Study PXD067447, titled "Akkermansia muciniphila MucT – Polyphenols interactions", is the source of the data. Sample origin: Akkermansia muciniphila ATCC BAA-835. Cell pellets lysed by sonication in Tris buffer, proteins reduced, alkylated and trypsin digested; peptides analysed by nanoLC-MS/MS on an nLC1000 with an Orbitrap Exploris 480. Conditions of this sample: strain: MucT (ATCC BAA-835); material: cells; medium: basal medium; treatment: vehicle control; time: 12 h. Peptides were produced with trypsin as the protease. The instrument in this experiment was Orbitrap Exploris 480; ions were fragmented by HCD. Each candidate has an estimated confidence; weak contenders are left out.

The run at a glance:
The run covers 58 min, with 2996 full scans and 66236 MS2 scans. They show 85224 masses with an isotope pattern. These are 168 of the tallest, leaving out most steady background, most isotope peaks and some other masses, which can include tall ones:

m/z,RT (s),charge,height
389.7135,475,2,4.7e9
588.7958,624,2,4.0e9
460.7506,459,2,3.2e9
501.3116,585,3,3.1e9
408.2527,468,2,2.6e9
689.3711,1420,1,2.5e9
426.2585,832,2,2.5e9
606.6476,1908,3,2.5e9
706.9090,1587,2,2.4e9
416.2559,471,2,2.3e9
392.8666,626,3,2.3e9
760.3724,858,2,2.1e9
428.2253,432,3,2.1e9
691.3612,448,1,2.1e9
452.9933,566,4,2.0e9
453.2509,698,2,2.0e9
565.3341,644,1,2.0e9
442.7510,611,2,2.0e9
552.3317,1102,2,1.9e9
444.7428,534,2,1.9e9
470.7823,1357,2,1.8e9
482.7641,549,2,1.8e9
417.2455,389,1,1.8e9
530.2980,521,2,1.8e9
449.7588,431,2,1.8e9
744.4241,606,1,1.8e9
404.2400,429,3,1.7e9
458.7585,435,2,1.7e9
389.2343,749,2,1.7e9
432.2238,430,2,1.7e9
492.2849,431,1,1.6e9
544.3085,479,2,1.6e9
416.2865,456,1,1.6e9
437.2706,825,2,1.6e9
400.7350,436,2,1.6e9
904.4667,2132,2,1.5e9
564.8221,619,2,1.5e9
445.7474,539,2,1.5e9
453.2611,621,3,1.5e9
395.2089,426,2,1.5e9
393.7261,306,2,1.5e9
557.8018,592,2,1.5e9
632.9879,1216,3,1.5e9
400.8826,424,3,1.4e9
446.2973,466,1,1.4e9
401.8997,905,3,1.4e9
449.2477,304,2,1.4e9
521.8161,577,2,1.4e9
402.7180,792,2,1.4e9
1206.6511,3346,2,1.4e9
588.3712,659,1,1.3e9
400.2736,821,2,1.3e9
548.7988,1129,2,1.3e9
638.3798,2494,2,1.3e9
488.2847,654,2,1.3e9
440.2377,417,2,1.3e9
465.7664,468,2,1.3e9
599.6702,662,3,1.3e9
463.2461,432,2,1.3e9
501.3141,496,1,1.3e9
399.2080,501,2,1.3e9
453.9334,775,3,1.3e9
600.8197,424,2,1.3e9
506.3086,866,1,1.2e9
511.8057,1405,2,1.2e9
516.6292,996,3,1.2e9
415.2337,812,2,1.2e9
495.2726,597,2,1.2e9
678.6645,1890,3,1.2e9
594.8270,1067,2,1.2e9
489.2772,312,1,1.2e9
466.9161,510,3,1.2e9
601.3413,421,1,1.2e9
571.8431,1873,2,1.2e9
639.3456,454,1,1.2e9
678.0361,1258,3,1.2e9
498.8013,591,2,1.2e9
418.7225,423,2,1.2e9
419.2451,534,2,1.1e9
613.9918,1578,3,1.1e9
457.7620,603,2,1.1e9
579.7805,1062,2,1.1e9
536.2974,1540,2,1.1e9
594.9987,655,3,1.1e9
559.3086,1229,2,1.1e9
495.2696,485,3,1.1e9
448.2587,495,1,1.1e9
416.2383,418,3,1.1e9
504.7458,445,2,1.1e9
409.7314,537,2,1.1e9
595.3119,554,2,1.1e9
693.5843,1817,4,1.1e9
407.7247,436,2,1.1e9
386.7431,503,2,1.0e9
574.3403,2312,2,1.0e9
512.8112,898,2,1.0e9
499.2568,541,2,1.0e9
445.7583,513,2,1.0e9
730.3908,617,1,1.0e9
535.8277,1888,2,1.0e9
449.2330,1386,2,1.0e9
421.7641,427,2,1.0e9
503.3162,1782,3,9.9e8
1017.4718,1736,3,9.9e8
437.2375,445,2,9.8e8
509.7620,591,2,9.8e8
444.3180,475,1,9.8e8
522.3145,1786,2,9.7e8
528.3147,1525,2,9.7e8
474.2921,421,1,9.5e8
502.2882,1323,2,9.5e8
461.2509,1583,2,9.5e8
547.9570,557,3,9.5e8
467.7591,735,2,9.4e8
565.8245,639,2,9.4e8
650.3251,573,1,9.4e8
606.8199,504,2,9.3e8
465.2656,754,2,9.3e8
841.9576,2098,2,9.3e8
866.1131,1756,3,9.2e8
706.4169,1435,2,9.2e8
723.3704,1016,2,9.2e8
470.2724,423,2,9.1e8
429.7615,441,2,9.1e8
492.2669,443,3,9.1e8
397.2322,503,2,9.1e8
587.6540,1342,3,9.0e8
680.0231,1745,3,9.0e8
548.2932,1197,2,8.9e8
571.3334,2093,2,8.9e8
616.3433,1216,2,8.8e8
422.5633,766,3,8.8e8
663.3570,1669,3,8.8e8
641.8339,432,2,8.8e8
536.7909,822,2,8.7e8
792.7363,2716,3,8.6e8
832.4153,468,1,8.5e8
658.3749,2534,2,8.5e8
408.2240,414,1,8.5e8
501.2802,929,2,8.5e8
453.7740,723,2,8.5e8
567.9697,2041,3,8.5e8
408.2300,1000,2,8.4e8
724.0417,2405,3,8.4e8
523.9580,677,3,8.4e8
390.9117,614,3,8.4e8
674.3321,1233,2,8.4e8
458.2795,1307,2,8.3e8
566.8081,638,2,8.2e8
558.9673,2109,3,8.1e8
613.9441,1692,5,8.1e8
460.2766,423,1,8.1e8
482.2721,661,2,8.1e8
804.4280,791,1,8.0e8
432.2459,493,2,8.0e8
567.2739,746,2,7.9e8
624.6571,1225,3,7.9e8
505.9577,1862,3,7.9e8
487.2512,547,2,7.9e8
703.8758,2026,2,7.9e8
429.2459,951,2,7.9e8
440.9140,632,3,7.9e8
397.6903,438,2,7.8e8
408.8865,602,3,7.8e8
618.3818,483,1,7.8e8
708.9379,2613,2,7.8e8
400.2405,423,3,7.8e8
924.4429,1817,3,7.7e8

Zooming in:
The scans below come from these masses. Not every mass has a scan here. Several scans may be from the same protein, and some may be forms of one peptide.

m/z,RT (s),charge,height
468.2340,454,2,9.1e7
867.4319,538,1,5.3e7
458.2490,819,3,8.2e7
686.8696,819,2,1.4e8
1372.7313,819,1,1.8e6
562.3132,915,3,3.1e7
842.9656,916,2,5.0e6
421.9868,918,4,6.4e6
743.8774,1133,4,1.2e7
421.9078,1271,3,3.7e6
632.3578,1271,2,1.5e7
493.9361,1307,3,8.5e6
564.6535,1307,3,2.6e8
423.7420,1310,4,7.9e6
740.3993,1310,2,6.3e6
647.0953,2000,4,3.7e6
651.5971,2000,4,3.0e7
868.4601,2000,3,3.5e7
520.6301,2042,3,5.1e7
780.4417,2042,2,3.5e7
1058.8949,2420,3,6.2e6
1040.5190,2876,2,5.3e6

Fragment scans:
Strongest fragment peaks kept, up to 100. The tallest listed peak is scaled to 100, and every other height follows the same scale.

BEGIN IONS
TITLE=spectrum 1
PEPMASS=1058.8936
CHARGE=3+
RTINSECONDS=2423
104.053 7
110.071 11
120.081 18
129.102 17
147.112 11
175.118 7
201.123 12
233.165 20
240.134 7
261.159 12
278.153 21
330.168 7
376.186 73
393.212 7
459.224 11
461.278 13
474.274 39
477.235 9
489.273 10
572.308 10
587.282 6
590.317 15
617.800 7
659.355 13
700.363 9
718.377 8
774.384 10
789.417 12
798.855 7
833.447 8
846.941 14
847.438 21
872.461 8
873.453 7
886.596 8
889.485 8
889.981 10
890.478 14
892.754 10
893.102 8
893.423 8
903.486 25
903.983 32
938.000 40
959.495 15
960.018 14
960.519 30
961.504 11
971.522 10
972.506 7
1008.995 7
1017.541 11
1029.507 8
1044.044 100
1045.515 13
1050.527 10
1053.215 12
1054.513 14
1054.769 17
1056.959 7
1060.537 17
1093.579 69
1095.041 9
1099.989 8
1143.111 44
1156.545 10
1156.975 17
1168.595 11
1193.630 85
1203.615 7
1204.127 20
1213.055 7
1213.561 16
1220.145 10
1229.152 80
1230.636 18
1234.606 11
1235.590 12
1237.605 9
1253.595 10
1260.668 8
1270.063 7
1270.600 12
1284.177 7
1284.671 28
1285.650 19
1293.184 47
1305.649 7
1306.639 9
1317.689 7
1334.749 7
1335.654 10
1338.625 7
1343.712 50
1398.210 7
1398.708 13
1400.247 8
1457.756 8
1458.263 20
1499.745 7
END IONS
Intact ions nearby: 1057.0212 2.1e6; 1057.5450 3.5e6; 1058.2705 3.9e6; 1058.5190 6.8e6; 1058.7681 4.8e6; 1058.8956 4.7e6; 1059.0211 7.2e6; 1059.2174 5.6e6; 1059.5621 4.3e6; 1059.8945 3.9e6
Ranking: not identified

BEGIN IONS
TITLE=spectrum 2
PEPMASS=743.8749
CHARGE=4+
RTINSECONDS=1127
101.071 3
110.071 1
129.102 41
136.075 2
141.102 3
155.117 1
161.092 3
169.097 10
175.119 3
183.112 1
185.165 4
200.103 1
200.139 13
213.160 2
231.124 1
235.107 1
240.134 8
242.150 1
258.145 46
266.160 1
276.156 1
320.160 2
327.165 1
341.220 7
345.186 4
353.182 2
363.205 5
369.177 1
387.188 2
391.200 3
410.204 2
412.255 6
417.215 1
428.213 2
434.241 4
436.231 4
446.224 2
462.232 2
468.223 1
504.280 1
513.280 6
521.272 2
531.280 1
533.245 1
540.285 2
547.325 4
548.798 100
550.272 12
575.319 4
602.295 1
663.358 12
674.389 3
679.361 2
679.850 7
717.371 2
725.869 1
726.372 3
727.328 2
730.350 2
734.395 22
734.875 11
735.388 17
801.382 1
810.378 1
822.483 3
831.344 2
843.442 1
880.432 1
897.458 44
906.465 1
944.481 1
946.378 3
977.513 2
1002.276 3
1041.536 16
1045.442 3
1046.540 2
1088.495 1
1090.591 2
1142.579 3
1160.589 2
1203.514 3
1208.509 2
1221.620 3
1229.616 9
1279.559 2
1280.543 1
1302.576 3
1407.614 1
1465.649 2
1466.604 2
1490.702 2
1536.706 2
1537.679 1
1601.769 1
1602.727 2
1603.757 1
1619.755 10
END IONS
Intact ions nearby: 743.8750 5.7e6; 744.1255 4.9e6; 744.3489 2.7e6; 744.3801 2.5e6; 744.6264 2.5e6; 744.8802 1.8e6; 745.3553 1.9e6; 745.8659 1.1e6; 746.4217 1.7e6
Ranking: unidentified

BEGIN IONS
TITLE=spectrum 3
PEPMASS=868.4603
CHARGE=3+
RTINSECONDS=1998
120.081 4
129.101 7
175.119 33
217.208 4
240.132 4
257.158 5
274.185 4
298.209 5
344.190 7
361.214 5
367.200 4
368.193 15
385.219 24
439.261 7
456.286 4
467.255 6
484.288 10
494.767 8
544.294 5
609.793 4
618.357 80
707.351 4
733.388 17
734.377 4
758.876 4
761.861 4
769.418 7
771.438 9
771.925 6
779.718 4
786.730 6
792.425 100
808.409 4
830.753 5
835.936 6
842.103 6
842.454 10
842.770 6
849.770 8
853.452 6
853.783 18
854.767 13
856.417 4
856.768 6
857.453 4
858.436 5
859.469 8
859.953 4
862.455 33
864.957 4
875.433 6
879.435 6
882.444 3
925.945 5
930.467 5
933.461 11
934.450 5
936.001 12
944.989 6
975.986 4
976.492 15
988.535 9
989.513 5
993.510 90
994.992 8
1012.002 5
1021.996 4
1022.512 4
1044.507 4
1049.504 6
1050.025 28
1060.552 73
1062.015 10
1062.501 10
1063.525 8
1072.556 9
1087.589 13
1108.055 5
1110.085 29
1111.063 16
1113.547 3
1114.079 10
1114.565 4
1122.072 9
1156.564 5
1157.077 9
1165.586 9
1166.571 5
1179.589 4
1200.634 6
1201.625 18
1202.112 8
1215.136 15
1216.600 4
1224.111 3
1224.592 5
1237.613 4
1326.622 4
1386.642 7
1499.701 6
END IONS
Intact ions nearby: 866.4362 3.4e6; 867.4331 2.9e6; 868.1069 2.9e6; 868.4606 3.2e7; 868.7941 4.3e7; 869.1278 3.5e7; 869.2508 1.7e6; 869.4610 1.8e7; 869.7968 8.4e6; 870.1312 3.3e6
Ranking:
  LDRVPYMLVLGQREAEDGTVSVR (prob. 99%)
Source protein: Threonine--tRNA ligase (thrS, B2UMJ4)
Assignments: y(1) 175.119 | y(2)-NH3 257.158 | y(2) 274.185 | y(3)-NH3 344.190 | y(3) 361.214 | y(7)²⁺ 367.200 | b(3)-NH3 368.193 | b(3) 385.219 | b(4)-NH3 467.255 | b(4) 484.288 | b(8)²⁺ 494.767 | b(9)²⁺ 544.294 | y(6) 618.357 | y(7) 733.388 | y(14)²⁺ 758.876 | b(13)²⁺ 771.438 | y(21)³⁺ 792.425 | y(15)²⁺ 808.409 | precursor-H2O³⁺ 862.455 | y(16)²⁺ 864.957 | b(7) 875.433 | y(9) 933.461 | b(16)²⁺ 936.001 | b(8) 988.535 | b(17)²⁺ 993.510 | y(18)²⁺ 1012.002 | y(10)-H2O 1044.507 | y(19)²⁺ 1060.552 | y(10) 1062.501 | b(19)-H2O²⁺ 1063.525 | b(19)²⁺ 1072.556 | b(9) 1087.589 | y(20)²⁺ 1110.085 | b(20)-NH3²⁺ 1113.547 | b(20)²⁺ 1122.072 | b(21)-NH3²⁺ 1157.077 | b(21)²⁺ 1165.586 | b(22)²⁺ 1215.136 | y(13)-NH3 1386.642

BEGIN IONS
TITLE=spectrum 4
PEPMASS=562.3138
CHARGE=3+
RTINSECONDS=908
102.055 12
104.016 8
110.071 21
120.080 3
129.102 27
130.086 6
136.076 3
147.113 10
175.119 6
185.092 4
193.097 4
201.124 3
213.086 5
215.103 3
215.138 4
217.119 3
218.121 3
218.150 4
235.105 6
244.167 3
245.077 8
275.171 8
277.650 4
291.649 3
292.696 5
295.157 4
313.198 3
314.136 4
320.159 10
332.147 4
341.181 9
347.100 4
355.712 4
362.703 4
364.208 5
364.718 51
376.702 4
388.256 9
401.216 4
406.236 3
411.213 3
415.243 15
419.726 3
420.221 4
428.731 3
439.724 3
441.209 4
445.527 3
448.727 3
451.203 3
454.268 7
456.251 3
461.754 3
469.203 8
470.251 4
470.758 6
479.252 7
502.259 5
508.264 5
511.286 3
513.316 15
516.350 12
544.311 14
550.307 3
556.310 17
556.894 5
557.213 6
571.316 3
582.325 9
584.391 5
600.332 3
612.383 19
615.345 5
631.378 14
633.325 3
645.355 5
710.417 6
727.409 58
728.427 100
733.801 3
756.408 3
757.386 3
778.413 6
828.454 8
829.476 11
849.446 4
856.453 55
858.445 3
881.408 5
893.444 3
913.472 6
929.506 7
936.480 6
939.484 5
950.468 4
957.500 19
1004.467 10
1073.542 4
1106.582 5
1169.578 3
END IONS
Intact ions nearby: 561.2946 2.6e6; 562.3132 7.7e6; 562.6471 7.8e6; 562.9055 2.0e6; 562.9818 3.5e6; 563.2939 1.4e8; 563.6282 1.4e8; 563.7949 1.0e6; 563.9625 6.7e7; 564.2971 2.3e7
Ranking:
  GVRVTVDETPDKIGAK (prob. 99%)
Source protein: Threonine--tRNA ligase (thrS, B2UMJ4)
Assignments: imm E 102.055 | a(2) 129.102 | y(1)-NH3 130.086 | y(1) 147.113 | internal-PD-CO 185.092 | y(2)-NH3 201.124 | internal-PD 213.086 | internal-VD 215.103 | y(2) 218.150 | internal-DE 245.077 | y(3) 275.171 | b(3) 313.198 | internal-TPD 314.136 | internal-PDK 341.181 | y(7)-H2O²⁺ 355.712 | b(7)²⁺ 364.208 | y(7)²⁺ 364.718 | y(4) 388.256 | y(8)-H2O²⁺ 406.236 | y(8)²⁺ 415.243 | b(8)-H2O²⁺ 419.726 | b(8)-NH3²⁺ 420.221 | b(8)²⁺ 428.731 | internal-PDKI 454.268 | b(9)-H2O²⁺ 470.251 | y(9)-H2O²⁺ 470.758 | b(9)²⁺ 479.252 | internal-PDKIG 511.286 | b(5) 513.316 | y(5) 516.350 | precursor-H2O³⁺ 556.310 | internal-PDKIGA 582.325 | a(6) 584.391 | b(6) 612.383 | y(6) 631.378 | y(7)-H2O 710.417 | b(7) 727.409 | y(7) 728.427 | y(14)-NH3²⁺ 756.408 | a(8) 828.454 | y(8) 829.476 | b(8) 856.453 | a(9) 929.506 | b(9)-H2O 939.484 | b(9) 957.500 | y(10) 1073.542 | b(11) 1169.578
Further peaks fit a co-eluting peptide: HGHHIGLSGFTPAGTAK/3 at m/z 563.29, with b(3) 332.147 | b(4) 469.203 | y(6) 544.311 | y(7) 645.355 | y(9) 849.446 | y(10) 936.480 | y(12) 1106.582

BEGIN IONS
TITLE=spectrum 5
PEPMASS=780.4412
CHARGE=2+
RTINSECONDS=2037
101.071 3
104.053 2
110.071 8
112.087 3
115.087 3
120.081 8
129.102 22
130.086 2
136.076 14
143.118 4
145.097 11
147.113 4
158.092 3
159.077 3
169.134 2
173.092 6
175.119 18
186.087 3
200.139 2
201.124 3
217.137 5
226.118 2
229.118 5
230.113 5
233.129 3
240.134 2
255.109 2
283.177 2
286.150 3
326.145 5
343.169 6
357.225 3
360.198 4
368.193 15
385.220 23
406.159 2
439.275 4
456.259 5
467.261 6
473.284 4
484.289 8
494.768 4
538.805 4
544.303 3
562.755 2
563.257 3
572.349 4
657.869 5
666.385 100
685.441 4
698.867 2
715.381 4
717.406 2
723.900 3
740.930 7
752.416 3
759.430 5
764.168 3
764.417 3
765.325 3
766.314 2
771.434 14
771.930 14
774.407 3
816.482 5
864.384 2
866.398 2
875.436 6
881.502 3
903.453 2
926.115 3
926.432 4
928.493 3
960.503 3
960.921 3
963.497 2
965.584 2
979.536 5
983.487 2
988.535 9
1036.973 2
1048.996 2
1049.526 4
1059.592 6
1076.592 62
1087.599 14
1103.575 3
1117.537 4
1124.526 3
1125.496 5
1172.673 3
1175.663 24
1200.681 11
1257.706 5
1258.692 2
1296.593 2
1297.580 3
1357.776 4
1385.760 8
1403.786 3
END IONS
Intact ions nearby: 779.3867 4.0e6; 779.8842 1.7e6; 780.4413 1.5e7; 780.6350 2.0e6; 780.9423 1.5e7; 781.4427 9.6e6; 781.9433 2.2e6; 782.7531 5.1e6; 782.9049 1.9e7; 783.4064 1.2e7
Against scan 3, this peptide measures about 1043.49 Da lighter. Recurring here: that scan's b(3), b(4), b(7), b(8), b(8)²⁺, b(9), b(9)²⁺ and y(1). Shifted by that mass, divided by the ion's charge: scan 3's y(19)²⁺ to 538.805 (y(9)²⁺ here).
Ranking:
  LDRVPYMLVLGQR (prob. 99%)
Source protein: Threonine--tRNA ligase (thrS, B2UMJ4)
Assignments: imm Q 101.071 | imm M 104.053 | imm R-NH3 112.087 | imm Y 136.076 | y(1)-NH3 158.092 | y(1) 175.119 | internal-GQ 186.087 | a(2) 201.124 | b(2) 229.118 | y(2)-NH3 286.150 | y(3)-NH3 343.169 | a(3) 357.225 | y(3) 360.198 | b(3)-NH3 368.193 | b(3) 385.220 | y(4)-NH3 456.259 | b(4)-NH3 467.261 | y(4) 473.284 | b(4) 484.289 | b(8)²⁺ 494.768 | y(9)²⁺ 538.805 | b(9)²⁺ 544.303 | y(5) 572.349 | y(11)-NH3²⁺ 657.869 | y(11)²⁺ 666.385 | y(6) 685.441 | y(12)-NH3²⁺ 715.381 | internal-PYMLVL 717.406 | y(12)²⁺ 723.900 | precursor-H2O²⁺ 771.434 | precursor-NH3²⁺ 771.930 | y(7) 816.482 | b(7) 875.436 | y(8) 979.536 | b(8) 988.535 | y(9) 1076.592 | b(9) 1087.599 | y(10) 1175.663 | b(10) 1200.681 | b(11) 1257.706 | a(12) 1357.776 | b(12) 1385.760

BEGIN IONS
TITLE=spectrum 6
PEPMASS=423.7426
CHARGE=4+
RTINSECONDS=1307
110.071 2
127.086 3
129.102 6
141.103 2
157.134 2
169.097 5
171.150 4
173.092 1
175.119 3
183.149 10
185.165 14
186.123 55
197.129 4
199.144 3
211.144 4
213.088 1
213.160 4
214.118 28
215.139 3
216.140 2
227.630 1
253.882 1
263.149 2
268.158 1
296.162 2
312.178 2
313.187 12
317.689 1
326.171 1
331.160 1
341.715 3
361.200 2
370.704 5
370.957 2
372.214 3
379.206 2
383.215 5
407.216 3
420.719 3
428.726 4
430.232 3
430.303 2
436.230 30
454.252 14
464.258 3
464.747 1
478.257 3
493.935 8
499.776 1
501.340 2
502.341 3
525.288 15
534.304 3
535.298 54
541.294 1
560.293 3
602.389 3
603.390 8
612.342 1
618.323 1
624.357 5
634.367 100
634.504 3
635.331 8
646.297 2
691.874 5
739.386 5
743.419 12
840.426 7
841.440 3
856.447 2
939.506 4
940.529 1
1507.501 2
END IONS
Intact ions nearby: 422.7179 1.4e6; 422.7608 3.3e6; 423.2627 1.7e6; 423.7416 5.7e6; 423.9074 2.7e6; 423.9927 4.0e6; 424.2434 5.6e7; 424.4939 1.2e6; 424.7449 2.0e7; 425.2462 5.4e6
Ranking:
  VLPISDKVTDVAAAHR (prob. 99%)
Source protein: Threonine--tRNA ligase (thrS, B2UMJ4)
Assignments: imm H 110.071 | y(1) 175.119 | a(2) 185.165 | b(2) 213.160 | y(4)²⁺ 227.630 | y(5)²⁺ 263.149 | y(2) 312.178 | internal-SDK 331.160 | y(14)⁴⁺ 370.704 | y(14)⁴⁺ isotope 370.957 | y(3) 383.215 | y(8)²⁺ 420.719 | internal-SDKV 430.232 | y(4) 454.252 | y(14)³⁺ 493.935 | y(5) 525.288 | y(10)²⁺ 534.304 | internal-PISDK 541.294 | y(6) 624.357 | y(12)²⁺ 635.331 | y(13)²⁺ 691.874 | y(7) 739.386 | y(8) 840.426 | y(9) 939.506
Further peaks fit a co-eluting peptide: NVVVGFGR/2 at m/z 424.24, with b(2) 214.118 | b(3) 313.187 | y(3) 379.206 | y(4) 436.230 | y(5) 535.298 | y(6) 634.367

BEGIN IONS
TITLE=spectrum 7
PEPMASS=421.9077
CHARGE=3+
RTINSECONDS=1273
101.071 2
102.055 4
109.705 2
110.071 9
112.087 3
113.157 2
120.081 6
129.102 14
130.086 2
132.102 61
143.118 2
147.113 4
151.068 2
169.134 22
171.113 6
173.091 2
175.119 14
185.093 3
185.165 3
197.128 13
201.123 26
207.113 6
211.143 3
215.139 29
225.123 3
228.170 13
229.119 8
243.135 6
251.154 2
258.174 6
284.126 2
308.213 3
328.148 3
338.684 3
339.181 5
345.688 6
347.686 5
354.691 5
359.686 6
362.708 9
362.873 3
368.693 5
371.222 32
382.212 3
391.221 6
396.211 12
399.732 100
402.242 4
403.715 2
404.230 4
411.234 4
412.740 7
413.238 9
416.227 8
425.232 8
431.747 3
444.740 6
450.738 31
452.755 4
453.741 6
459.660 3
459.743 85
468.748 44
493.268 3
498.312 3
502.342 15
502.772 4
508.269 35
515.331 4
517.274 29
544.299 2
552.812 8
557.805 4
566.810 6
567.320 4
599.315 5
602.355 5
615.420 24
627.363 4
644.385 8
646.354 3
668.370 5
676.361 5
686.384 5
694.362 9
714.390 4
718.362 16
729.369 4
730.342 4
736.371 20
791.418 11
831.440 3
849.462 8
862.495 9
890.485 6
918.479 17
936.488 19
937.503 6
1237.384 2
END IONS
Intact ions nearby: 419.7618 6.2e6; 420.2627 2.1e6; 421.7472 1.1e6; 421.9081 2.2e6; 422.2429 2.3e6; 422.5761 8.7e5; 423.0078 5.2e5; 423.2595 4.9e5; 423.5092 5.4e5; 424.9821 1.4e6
Ranking:
  EIAERHISPVI (prob. 99%)
Source protein: Threonine--tRNA ligase (thrS, B2UMJ4)
Assignments: a(1) 102.055 | imm H 110.071 | imm R-NH3 112.087 | y(1) 132.102 | internal-PV-CO 169.134 | internal-SP 185.093 | internal-PV 197.128 | internal-IS 201.123 | a(2) 215.139 | b(2)-H2O 225.123 | b(2) 243.135 | b(6)-H2O²⁺ 359.686 | b(6)²⁺ 368.693 | precursor-NH3³⁺ 416.227 | b(7)²⁺ 425.232 | b(8)-H2O²⁺ 459.743 | b(8)²⁺ 468.748 | b(9)-H2O²⁺ 508.269 | b(9)²⁺ 517.274 | b(10)-H2O²⁺ 557.805 | b(10)²⁺ 566.810 | b(5) 599.315 | b(6)-H2O 718.362 | b(6) 736.371 | b(7)-H2O 831.440 | b(7) 849.462 | b(8)-H2O 918.479 | b(8) 936.488

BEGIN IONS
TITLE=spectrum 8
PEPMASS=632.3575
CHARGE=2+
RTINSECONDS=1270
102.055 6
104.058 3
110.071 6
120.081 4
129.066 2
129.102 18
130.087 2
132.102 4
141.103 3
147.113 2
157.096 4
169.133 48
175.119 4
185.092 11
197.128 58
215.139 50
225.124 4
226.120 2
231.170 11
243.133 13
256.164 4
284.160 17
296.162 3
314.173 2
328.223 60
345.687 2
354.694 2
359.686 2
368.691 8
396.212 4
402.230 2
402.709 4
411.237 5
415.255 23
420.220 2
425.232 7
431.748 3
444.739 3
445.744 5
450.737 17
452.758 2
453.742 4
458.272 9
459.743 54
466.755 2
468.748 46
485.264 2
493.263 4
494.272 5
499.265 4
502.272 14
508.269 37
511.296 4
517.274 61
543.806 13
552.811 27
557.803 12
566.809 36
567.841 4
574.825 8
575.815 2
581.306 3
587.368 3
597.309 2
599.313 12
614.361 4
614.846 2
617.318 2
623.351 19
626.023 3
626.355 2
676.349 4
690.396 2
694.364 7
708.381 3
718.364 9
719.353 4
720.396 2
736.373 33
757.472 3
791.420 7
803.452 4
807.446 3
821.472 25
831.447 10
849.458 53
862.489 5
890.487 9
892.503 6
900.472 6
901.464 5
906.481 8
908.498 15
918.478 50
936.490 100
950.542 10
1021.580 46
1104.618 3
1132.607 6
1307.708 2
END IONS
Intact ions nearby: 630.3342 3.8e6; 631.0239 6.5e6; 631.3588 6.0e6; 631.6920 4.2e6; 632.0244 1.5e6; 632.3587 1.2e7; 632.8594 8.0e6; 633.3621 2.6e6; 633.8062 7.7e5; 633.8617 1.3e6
Same neutral mass as scan 7, at another charge and at about the same time. The peaks in common include that scan's b(6)²⁺, b(7), b(7)²⁺, b(8), b(8)²⁺, b(9)²⁺, b(10)²⁺ and y(1).
Ranking:
  EIAERHISPVI (prob. 99%)
Source protein: Threonine--tRNA ligase (thrS, B2UMJ4)
Assignments: a(1) 102.055 | imm H 110.071 | y(1) 132.102 | internal-SP-CO 157.096 | internal-PV-CO 169.133 | internal-SP 185.092 | internal-PV 197.128 | a(2) 215.139 | b(2)-H2O 225.124 | y(2) 231.170 | b(2) 243.133 | internal-SPV 284.160 | b(3)-H2O 296.162 | b(3) 314.173 | y(3) 328.223 | b(6)-H2O²⁺ 359.686 | b(6)²⁺ 368.691 | y(4) 415.255 | b(7)²⁺ 425.232 | b(8)-H2O²⁺ 459.743 | b(8)²⁺ 468.748 | b(9)-H2O²⁺ 508.269 | y(9)²⁺ 511.296 | b(9)²⁺ 517.274 | b(10)-H2O²⁺ 557.803 | b(10)²⁺ 566.809 | b(5)-H2O 581.306 | b(5) 599.313 | precursor-H2O²⁺ 623.351 | a(6) 708.381 | b(6)-H2O 718.364 | b(6)-NH3 719.353 | b(6) 736.373 | b(7)-H2O 831.447 | b(7) 849.458 | a(8) 908.498 | b(8)-H2O 918.478 | b(8) 936.490 | y(8) 950.542 | y(9) 1021.580 | a(10) 1104.618 | b(10) 1132.607

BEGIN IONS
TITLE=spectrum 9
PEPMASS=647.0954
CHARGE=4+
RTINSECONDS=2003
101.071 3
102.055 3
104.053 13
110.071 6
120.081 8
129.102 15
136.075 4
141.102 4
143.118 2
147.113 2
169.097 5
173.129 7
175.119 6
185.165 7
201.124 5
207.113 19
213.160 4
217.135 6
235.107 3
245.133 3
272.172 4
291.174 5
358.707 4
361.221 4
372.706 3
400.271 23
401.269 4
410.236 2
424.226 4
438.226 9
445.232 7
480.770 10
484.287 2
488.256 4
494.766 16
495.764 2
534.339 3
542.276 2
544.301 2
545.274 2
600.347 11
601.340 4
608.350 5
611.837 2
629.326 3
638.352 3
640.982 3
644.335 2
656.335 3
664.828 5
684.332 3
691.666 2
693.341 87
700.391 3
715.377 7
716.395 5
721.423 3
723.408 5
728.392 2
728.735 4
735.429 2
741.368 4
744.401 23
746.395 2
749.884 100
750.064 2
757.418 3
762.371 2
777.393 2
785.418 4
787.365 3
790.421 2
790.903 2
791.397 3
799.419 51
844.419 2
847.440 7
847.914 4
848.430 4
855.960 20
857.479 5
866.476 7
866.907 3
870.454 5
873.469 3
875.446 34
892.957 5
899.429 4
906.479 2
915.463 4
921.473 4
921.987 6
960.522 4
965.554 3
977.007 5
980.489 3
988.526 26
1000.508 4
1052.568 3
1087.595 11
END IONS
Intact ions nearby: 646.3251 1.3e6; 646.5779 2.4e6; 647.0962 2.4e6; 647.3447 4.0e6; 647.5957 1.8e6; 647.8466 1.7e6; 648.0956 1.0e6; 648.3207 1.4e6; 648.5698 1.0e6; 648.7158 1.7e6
Compared with scan 3, the neutral mass is about 18.01 Da lighter. The peaks in common include that scan's b(4), b(7), b(8), b(8)²⁺, b(9), b(9)²⁺, y(1) and y(3). Moved by the same mass, divided by the ion's charge: that scan's y(6) to 600.347, y(7) to 715.377, y(9) to 915.463, y(14)²⁺ to 749.884, y(15)²⁺ to 799.419.
Ranking:
  LDRVPYMLVLGQREAEDGT[-18.0106]VSVR (prob. 75%)
  LDRVPYMLVLGQREAEDGTVS[-18.0106]VR (prob. 5%)
  something unlisted (prob. 20%)
Source protein: Threonine--tRNA ligase (thrS, B2UMJ4), if the peptide is right
Assignments for the leading candidate: imm Q 101.071 | imm E 102.055 | imm M 104.053 | imm Y 136.075 | y(1) 175.119 | internal-LV-CO 185.165 | a(2) 201.124 | internal-LV 213.160 | internal-ML-CO 217.135 | internal-ML 245.133 | b(5)²⁺ 291.174 | y(3) 361.221 | b(6)²⁺ 372.706 | b(7)²⁺ 438.226 | b(4) 484.287 | b(8)²⁺ 494.766 | b(9)²⁺ 544.301 | y(6) 600.347 | y(12)²⁺ 664.828 | y(13)-H2O²⁺ 684.332 | y(13)²⁺ 693.341 | y(7) 715.377 | y(14)-NH3²⁺ 741.368 | b(6) 744.401 | y(14)²⁺ 749.884 | y(15)-H2O²⁺ 790.421 | y(15)-NH3²⁺ 790.903 | y(15)²⁺ 799.419 | y(8) 844.419 | y(16)-NH3²⁺ 847.440 | y(16)²⁺ 855.960 | b(7) 875.446 | y(9) 915.463 | y(17)²⁺ 921.473 | b(8) 988.526 | b(9) 1087.595

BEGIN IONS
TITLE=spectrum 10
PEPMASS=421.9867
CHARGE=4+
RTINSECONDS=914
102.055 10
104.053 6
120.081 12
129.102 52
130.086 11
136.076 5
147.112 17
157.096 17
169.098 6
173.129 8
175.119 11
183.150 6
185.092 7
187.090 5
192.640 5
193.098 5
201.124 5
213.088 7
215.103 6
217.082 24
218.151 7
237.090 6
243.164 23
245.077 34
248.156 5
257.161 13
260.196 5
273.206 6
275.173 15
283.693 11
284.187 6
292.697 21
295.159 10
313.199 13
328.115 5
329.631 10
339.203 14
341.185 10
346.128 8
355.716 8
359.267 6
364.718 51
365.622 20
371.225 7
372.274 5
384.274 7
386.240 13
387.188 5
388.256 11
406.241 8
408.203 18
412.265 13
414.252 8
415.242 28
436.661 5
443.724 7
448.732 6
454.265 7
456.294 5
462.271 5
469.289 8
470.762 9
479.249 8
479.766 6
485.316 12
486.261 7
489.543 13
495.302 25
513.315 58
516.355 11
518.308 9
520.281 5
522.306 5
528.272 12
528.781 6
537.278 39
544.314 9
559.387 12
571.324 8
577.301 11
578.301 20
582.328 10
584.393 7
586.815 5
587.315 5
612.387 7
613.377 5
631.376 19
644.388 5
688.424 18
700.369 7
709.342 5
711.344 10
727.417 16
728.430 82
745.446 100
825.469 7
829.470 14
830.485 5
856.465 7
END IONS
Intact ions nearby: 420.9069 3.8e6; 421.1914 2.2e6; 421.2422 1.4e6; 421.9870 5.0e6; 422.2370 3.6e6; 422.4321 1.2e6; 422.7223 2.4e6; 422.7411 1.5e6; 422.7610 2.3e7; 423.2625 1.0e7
The same neutral mass as scan 4, at another charge and at about the same time. The peaks in common include scan 4's y(3), y(4), y(5), y(6), y(7), y(7)²⁺, y(8) and y(8)²⁺.
Ranking:
  GVRVTVDETPDKIGAK (prob. 99%)
Source protein: Threonine--tRNA ligase (thrS, B2UMJ4)
Assignments: imm E 102.055 | a(2) 129.102 | y(1)-NH3 130.086 | y(1) 147.112 | b(2) 157.096 | internal-PD-CO 185.092 | y(2)-NH3 201.124 | internal-PD 213.088 | internal-VD 215.103 | internal-DE-CO 217.082 | y(2) 218.151 | internal-DE 245.077 | b(5)-H2O²⁺ 248.156 | b(5)²⁺ 257.161 | y(3) 275.173 | b(3) 313.199 | internal-DET-H2O 328.115 | internal-PDK 341.185 | internal-DET 346.128 | y(7)-H2O²⁺ 355.716 | y(7)²⁺ 364.718 | y(4)-NH3 371.225 | a(4) 384.274 | y(4) 388.256 | y(8)-H2O²⁺ 406.241 | b(4) 412.265 | y(8)²⁺ 415.242 | internal-PDKI 454.265 | internal-VRVT 456.294 | y(9)-H2O²⁺ 470.762 | b(9)²⁺ 479.249 | y(9)²⁺ 479.766 | a(5) 485.316 | b(5)-H2O 495.302 | b(5) 513.315 | y(5) 516.355 | y(10)-H2O²⁺ 528.272 | y(10)²⁺ 537.278 | y(11)-NH3²⁺ 578.301 | internal-PDKIGA 582.328 | y(11)²⁺ 586.815 | y(11)²⁺ isotope 587.315 | b(6) 612.387 | y(6)-H2O 613.377 | y(6) 631.376 | b(7) 727.417 | y(7) 728.430 | y(8) 829.470 | b(8) 856.465
Further peaks fit a co-eluting peptide: VGETVVIK/2 at m/z 422.76, with y(2) 260.196 | y(3) 359.267 | b(4) 387.188 | y(6) 688.424 | y(7) 745.446

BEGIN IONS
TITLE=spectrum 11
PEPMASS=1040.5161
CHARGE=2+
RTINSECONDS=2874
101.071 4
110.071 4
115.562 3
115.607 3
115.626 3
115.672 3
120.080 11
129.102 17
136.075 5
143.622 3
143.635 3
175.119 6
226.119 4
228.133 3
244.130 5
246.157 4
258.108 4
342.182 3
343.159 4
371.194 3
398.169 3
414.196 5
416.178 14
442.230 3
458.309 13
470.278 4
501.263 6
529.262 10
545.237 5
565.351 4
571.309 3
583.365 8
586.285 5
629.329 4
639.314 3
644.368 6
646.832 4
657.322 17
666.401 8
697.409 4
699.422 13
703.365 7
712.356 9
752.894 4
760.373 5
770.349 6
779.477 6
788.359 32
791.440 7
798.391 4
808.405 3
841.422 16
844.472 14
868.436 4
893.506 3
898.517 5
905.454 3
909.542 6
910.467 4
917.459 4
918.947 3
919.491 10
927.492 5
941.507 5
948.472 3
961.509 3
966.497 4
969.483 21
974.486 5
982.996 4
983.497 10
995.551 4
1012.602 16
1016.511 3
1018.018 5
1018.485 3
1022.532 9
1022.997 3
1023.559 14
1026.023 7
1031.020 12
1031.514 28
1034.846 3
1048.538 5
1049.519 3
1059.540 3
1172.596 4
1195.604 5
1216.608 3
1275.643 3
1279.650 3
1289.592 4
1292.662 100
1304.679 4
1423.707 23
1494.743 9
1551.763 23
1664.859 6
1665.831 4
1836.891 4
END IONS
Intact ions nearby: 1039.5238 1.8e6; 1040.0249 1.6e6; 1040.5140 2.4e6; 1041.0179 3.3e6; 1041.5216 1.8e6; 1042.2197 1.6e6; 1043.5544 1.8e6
Ranking:
  DKGDLGAMPFEQFADLVAR (prob. 99%)
Source protein: Threonine--tRNA ligase (thrS, B2UMJ4)
Assignments: imm Q 101.071 | imm F 120.080 | y(1) 175.119 | b(2)-H2O 226.119 | b(2) 244.130 | y(2) 246.157 | internal-EQ 258.108 | internal-GDLG 343.159 | b(4)-H2O 398.169 | b(4) 416.178 | y(4) 458.309 | a(5) 501.263 | b(5) 529.262 | b(6) 586.285 | a(7) 629.329 | b(7)-H2O 639.314 | y(6) 644.368 | y(11)²⁺ 646.832 | b(7) 657.322 | y(12)²⁺ 712.356 | b(8)-H2O 770.349 | b(8) 788.359 | y(7) 791.440 | y(17)²⁺ 918.947 | y(8) 919.491 | y(18)-NH3²⁺ 974.486 | y(18)²⁺ 982.996 | y(18)²⁺ isotope 983.497 | precursor-H2O²⁺ 1031.514 | y(9) 1048.538 | y(10) 1195.604 | y(11)-NH3 1275.643 | b(12) 1289.592 | y(11) 1292.662 | y(12) 1423.707 | y(13) 1494.743 | y(14) 1551.763 | y(15) 1664.859 | y(17) 1836.891

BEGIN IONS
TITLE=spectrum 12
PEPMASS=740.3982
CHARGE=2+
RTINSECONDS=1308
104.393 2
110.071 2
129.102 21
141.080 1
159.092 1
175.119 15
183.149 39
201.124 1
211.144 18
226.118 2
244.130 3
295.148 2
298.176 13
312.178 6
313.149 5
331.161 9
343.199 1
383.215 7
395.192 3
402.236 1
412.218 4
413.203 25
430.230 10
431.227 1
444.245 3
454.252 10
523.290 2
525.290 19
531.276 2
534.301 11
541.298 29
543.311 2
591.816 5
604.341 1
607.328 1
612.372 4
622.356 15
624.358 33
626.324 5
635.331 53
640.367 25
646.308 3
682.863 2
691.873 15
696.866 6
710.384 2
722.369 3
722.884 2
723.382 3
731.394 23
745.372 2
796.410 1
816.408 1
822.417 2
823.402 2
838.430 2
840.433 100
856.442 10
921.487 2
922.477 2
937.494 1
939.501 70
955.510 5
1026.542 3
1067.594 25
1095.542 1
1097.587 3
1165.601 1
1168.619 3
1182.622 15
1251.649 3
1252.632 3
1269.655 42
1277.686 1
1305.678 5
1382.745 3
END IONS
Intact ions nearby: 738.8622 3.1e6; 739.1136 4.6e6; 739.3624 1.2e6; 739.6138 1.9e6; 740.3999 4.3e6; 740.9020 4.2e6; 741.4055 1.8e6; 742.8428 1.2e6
Relative to scan 6, this peptide measures about 212.16 Da lighter. The two peak together, so the shorter may have broken off the longer in the ion source. The peaks in common include that scan's y(4), y(5), y(6), y(8), y(9), y(10)²⁺, y(12)²⁺ and y(13)²⁺.
Ranking:
  PISDKVTDVAAAHR (prob. 99%)
Source protein: Threonine--tRNA ligase (thrS, B2UMJ4)
Assignments: imm H 110.071 | y(1) 175.119 | a(2) 183.149 | internal-IS 201.124 | b(2) 211.144 | internal-DK 244.130 | y(2)-NH3 295.148 | b(3) 298.176 | y(2) 312.178 | internal-SDK-H2O 313.149 | internal-SDK 331.161 | internal-DKV 343.199 | y(3) 383.215 | b(4)-H2O 395.192 | b(4) 413.203 | internal-SDKV 430.230 | internal-ISDK 444.245 | y(4) 454.252 | b(5)-H2O 523.290 | y(5) 525.290 | y(10)²⁺ 534.301 | b(5) 541.298 | y(11)²⁺ 591.816 | y(6)-NH3 607.328 | a(6) 612.372 | b(6)-H2O 622.356 | y(6) 624.358 | y(12)-H2O²⁺ 626.324 | y(12)²⁺ 635.331 | b(6) 640.367 | y(13)-H2O²⁺ 682.863 | y(13)²⁺ 691.873 | precursor-H2O²⁺ 731.394 | y(8)-H2O 822.417 | y(8)-NH3 823.402 | b(8)-H2O 838.430 | y(8) 840.433 | b(8) 856.442 | y(9)-H2O 921.487 | y(9)-NH3 922.477 | b(9)-H2O 937.494 | y(9) 939.501 | b(9) 955.510 | b(10) 1026.542 | y(10) 1067.594 | b(11) 1097.587 | y(11)-NH3 1165.601 | b(12) 1168.619 | y(11) 1182.622 | y(12)-H2O 1251.649 | y(12)-NH3 1252.632 | y(12) 1269.655 | a(13) 1277.686 | b(13) 1305.678 | y(13) 1382.745

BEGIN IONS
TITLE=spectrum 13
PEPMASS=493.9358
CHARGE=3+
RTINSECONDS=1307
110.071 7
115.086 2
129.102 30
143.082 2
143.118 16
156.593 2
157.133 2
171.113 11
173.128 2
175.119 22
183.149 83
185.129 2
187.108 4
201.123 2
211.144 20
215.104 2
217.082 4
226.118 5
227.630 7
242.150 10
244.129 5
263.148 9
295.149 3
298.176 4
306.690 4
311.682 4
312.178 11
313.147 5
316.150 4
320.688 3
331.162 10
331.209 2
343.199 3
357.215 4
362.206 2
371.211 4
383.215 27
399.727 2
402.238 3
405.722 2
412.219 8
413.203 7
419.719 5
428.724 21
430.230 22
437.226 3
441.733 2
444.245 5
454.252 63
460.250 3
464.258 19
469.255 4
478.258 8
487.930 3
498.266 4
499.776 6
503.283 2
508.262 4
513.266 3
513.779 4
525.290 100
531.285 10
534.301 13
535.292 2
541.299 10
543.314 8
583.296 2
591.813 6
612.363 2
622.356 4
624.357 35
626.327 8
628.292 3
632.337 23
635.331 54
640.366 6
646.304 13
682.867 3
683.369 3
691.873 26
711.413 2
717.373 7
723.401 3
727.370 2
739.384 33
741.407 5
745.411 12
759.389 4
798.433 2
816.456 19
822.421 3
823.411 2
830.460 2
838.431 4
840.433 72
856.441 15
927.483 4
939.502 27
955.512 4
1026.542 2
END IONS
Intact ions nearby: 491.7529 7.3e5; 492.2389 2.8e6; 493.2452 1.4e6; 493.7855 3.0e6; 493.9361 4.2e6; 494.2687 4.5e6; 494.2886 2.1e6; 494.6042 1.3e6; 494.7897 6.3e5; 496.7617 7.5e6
Same neutral mass as scan 12, in a different charge state and at about the same time. The peaks in common include scan 12's y(5), y(6), y(8), y(9), y(10)²⁺, y(11)²⁺, y(12)²⁺ and y(13)²⁺.
Ranking:
  PISDKVTDVAAAHR (prob. 99%)
Source protein: Threonine--tRNA ligase (thrS, B2UMJ4)
Assignments: imm H 110.071 | internal-AA-CO 115.086 | internal-AA 143.082 | internal-VA-CO 143.118 | y(2)²⁺ 156.593 | internal-VA 171.113 | internal-IS-CO 173.128 | y(1) 175.119 | a(2) 183.149 | internal-DV-CO 187.108 | internal-IS 201.123 | b(2) 211.144 | internal-DV 215.104 | internal-TD 217.082 | y(4)²⁺ 227.630 | internal-VAA 242.150 | internal-DK 244.129 | y(5)²⁺ 263.148 | y(2)-NH3 295.149 | b(3) 298.176 | b(6)-H2O²⁺ 311.682 | y(2) 312.178 | internal-ISD 316.150 | b(6)²⁺ 320.688 | internal-SDK 331.162 | internal-DKV 343.199 | b(7)-H2O²⁺ 362.206 | b(7)²⁺ 371.211 | y(3) 383.215 | b(4) 413.203 | b(8)-H2O²⁺ 419.719 | b(8)²⁺ 428.724 | internal-SDKV 430.230 | y(4)-NH3 437.226 | internal-ISDK 444.245 | y(4) 454.252 | b(9)-H2O²⁺ 469.255 | b(9)²⁺ 478.258 | precursor-H2O³⁺ 487.930 | y(5)-NH3 508.262 | b(10)²⁺ 513.779 | y(5) 525.290 | y(10)²⁺ 534.301 | b(5) 541.299 | y(11)-NH3²⁺ 583.296 | y(11)²⁺ 591.813 | b(6)-H2O 622.356 | y(6) 624.357 | y(12)-H2O²⁺ 626.327 | y(12)²⁺ 635.331 | b(6) 640.366 | y(13)-H2O²⁺ 682.867 | y(13)-H2O²⁺ isotope 683.369 | y(13)²⁺ 691.873 | b(7)-H2O 723.401 | y(7) 739.384 | y(8)-H2O 822.421 | y(8)-NH3 823.411 | b(8)-H2O 838.431 | y(8) 840.433 | b(8) 856.441 | y(9) 939.502 | b(9) 955.512 | b(10) 1026.542

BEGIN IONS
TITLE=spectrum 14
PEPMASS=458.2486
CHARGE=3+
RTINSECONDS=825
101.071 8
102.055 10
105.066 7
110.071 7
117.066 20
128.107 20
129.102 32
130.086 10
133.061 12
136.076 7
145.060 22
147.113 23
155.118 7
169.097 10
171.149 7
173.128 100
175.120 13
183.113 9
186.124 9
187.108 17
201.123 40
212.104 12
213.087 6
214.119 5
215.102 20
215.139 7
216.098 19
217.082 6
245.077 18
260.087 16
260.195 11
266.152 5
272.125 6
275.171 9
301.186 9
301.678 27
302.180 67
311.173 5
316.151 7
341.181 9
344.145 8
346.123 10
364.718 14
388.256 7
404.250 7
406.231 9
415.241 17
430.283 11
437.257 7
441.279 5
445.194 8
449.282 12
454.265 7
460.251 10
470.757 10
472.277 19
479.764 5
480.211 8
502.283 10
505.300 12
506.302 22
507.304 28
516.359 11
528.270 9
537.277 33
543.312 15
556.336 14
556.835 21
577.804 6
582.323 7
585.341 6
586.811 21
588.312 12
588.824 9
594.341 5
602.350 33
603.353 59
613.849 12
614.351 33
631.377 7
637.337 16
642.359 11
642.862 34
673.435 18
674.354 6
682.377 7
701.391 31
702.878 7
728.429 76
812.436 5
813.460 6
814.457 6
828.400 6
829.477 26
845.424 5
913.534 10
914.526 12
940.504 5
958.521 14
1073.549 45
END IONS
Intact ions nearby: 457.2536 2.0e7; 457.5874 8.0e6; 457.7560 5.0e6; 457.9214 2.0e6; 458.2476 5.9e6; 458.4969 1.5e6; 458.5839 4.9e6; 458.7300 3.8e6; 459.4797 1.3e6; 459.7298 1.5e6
Compared with scan 10, this peptide measures about 312.19 Da lighter. The peaks in common include scan 10's y(6), y(7), y(7)²⁺, y(8), y(8)²⁺, y(9)²⁺, y(10)²⁺ and y(11)²⁺. Moved by the same mass: that scan's b(5) to 201.123 (b(2) here).
Ranking:
  VTVDETPDKIGAK (prob. 99%)
Source protein: Threonine--tRNA ligase (thrS, B2UMJ4)
Assignments: imm E 102.055 | y(1)-H2O 129.102 | y(1)-NH3 130.086 | y(1) 147.113 | a(2) 173.128 | b(2)-H2O 183.113 | b(2) 201.123 | y(3) 275.171 | internal-TVD 316.151 | internal-PDK 341.181 | internal-VDE 344.145 | internal-DET 346.123 | y(7)²⁺ 364.718 | y(4) 388.256 | y(8)²⁺ 415.241 | internal-TVDE 445.194 | internal-PDKI 454.265 | y(9)-H2O²⁺ 470.757 | y(9)²⁺ 479.764 | y(10)-H2O²⁺ 528.270 | y(10)²⁺ 537.277 | y(11)-H2O²⁺ 577.804 | internal-PDKIGA 582.323 | y(11)²⁺ 586.811 | y(6)-NH3 614.351 | y(6) 631.377 | y(12)²⁺ 637.337 | y(7) 728.429 | y(8) 829.477 | y(9)-H2O 940.504 | y(9) 958.521 | y(10) 1073.549

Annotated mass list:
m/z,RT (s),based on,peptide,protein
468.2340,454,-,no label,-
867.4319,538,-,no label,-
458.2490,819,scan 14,VTVDETPDKIGAK,thrS
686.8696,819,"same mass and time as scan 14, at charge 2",VTVDETPDKIGAK,thrS
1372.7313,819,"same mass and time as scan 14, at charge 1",VTVDETPDKIGAK,thrS
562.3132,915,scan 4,GVRVTVDETPDKIGAK,thrS
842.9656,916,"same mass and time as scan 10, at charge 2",GVRVTVDETPDKIGAK,thrS
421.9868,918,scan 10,GVRVTVDETPDKIGAK,thrS
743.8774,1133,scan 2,no label,-
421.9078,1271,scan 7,EIAERHISPVI,thrS
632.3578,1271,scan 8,EIAERHISPVI,thrS
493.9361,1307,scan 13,PISDKVTDVAAAHR,thrS
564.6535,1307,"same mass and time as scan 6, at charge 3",VLPISDKVTDVAAAHR,thrS
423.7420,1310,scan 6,VLPISDKVTDVAAAHR,thrS
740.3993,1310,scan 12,PISDKVTDVAAAHR,thrS
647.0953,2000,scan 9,LDRVPYMLVLGQREAEDGT[-18.0106]VSVR (uncertain),"thrS, if the peptide is right"
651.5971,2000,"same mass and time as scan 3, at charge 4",LDRVPYMLVLGQREAEDGTVSVR,thrS
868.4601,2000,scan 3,LDRVPYMLVLGQREAEDGTVSVR,thrS
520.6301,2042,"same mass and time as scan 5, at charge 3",LDRVPYMLVLGQR,thrS
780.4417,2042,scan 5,LDRVPYMLVLGQR,thrS
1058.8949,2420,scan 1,no label,-
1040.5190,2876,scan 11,DKGDLGAMPFEQFADLVAR,thrS

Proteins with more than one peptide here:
- Scans 3, 4, 5, 6, 7, 8, 10, 11, 12, 13 and 14: 8 peptides of Threonine--tRNA ligase (thrS, B2UMJ4). These scans cover residues 533-548, 555-570, 576-598 and 601-630 of its 630 residues. Scan 9 may belong here too.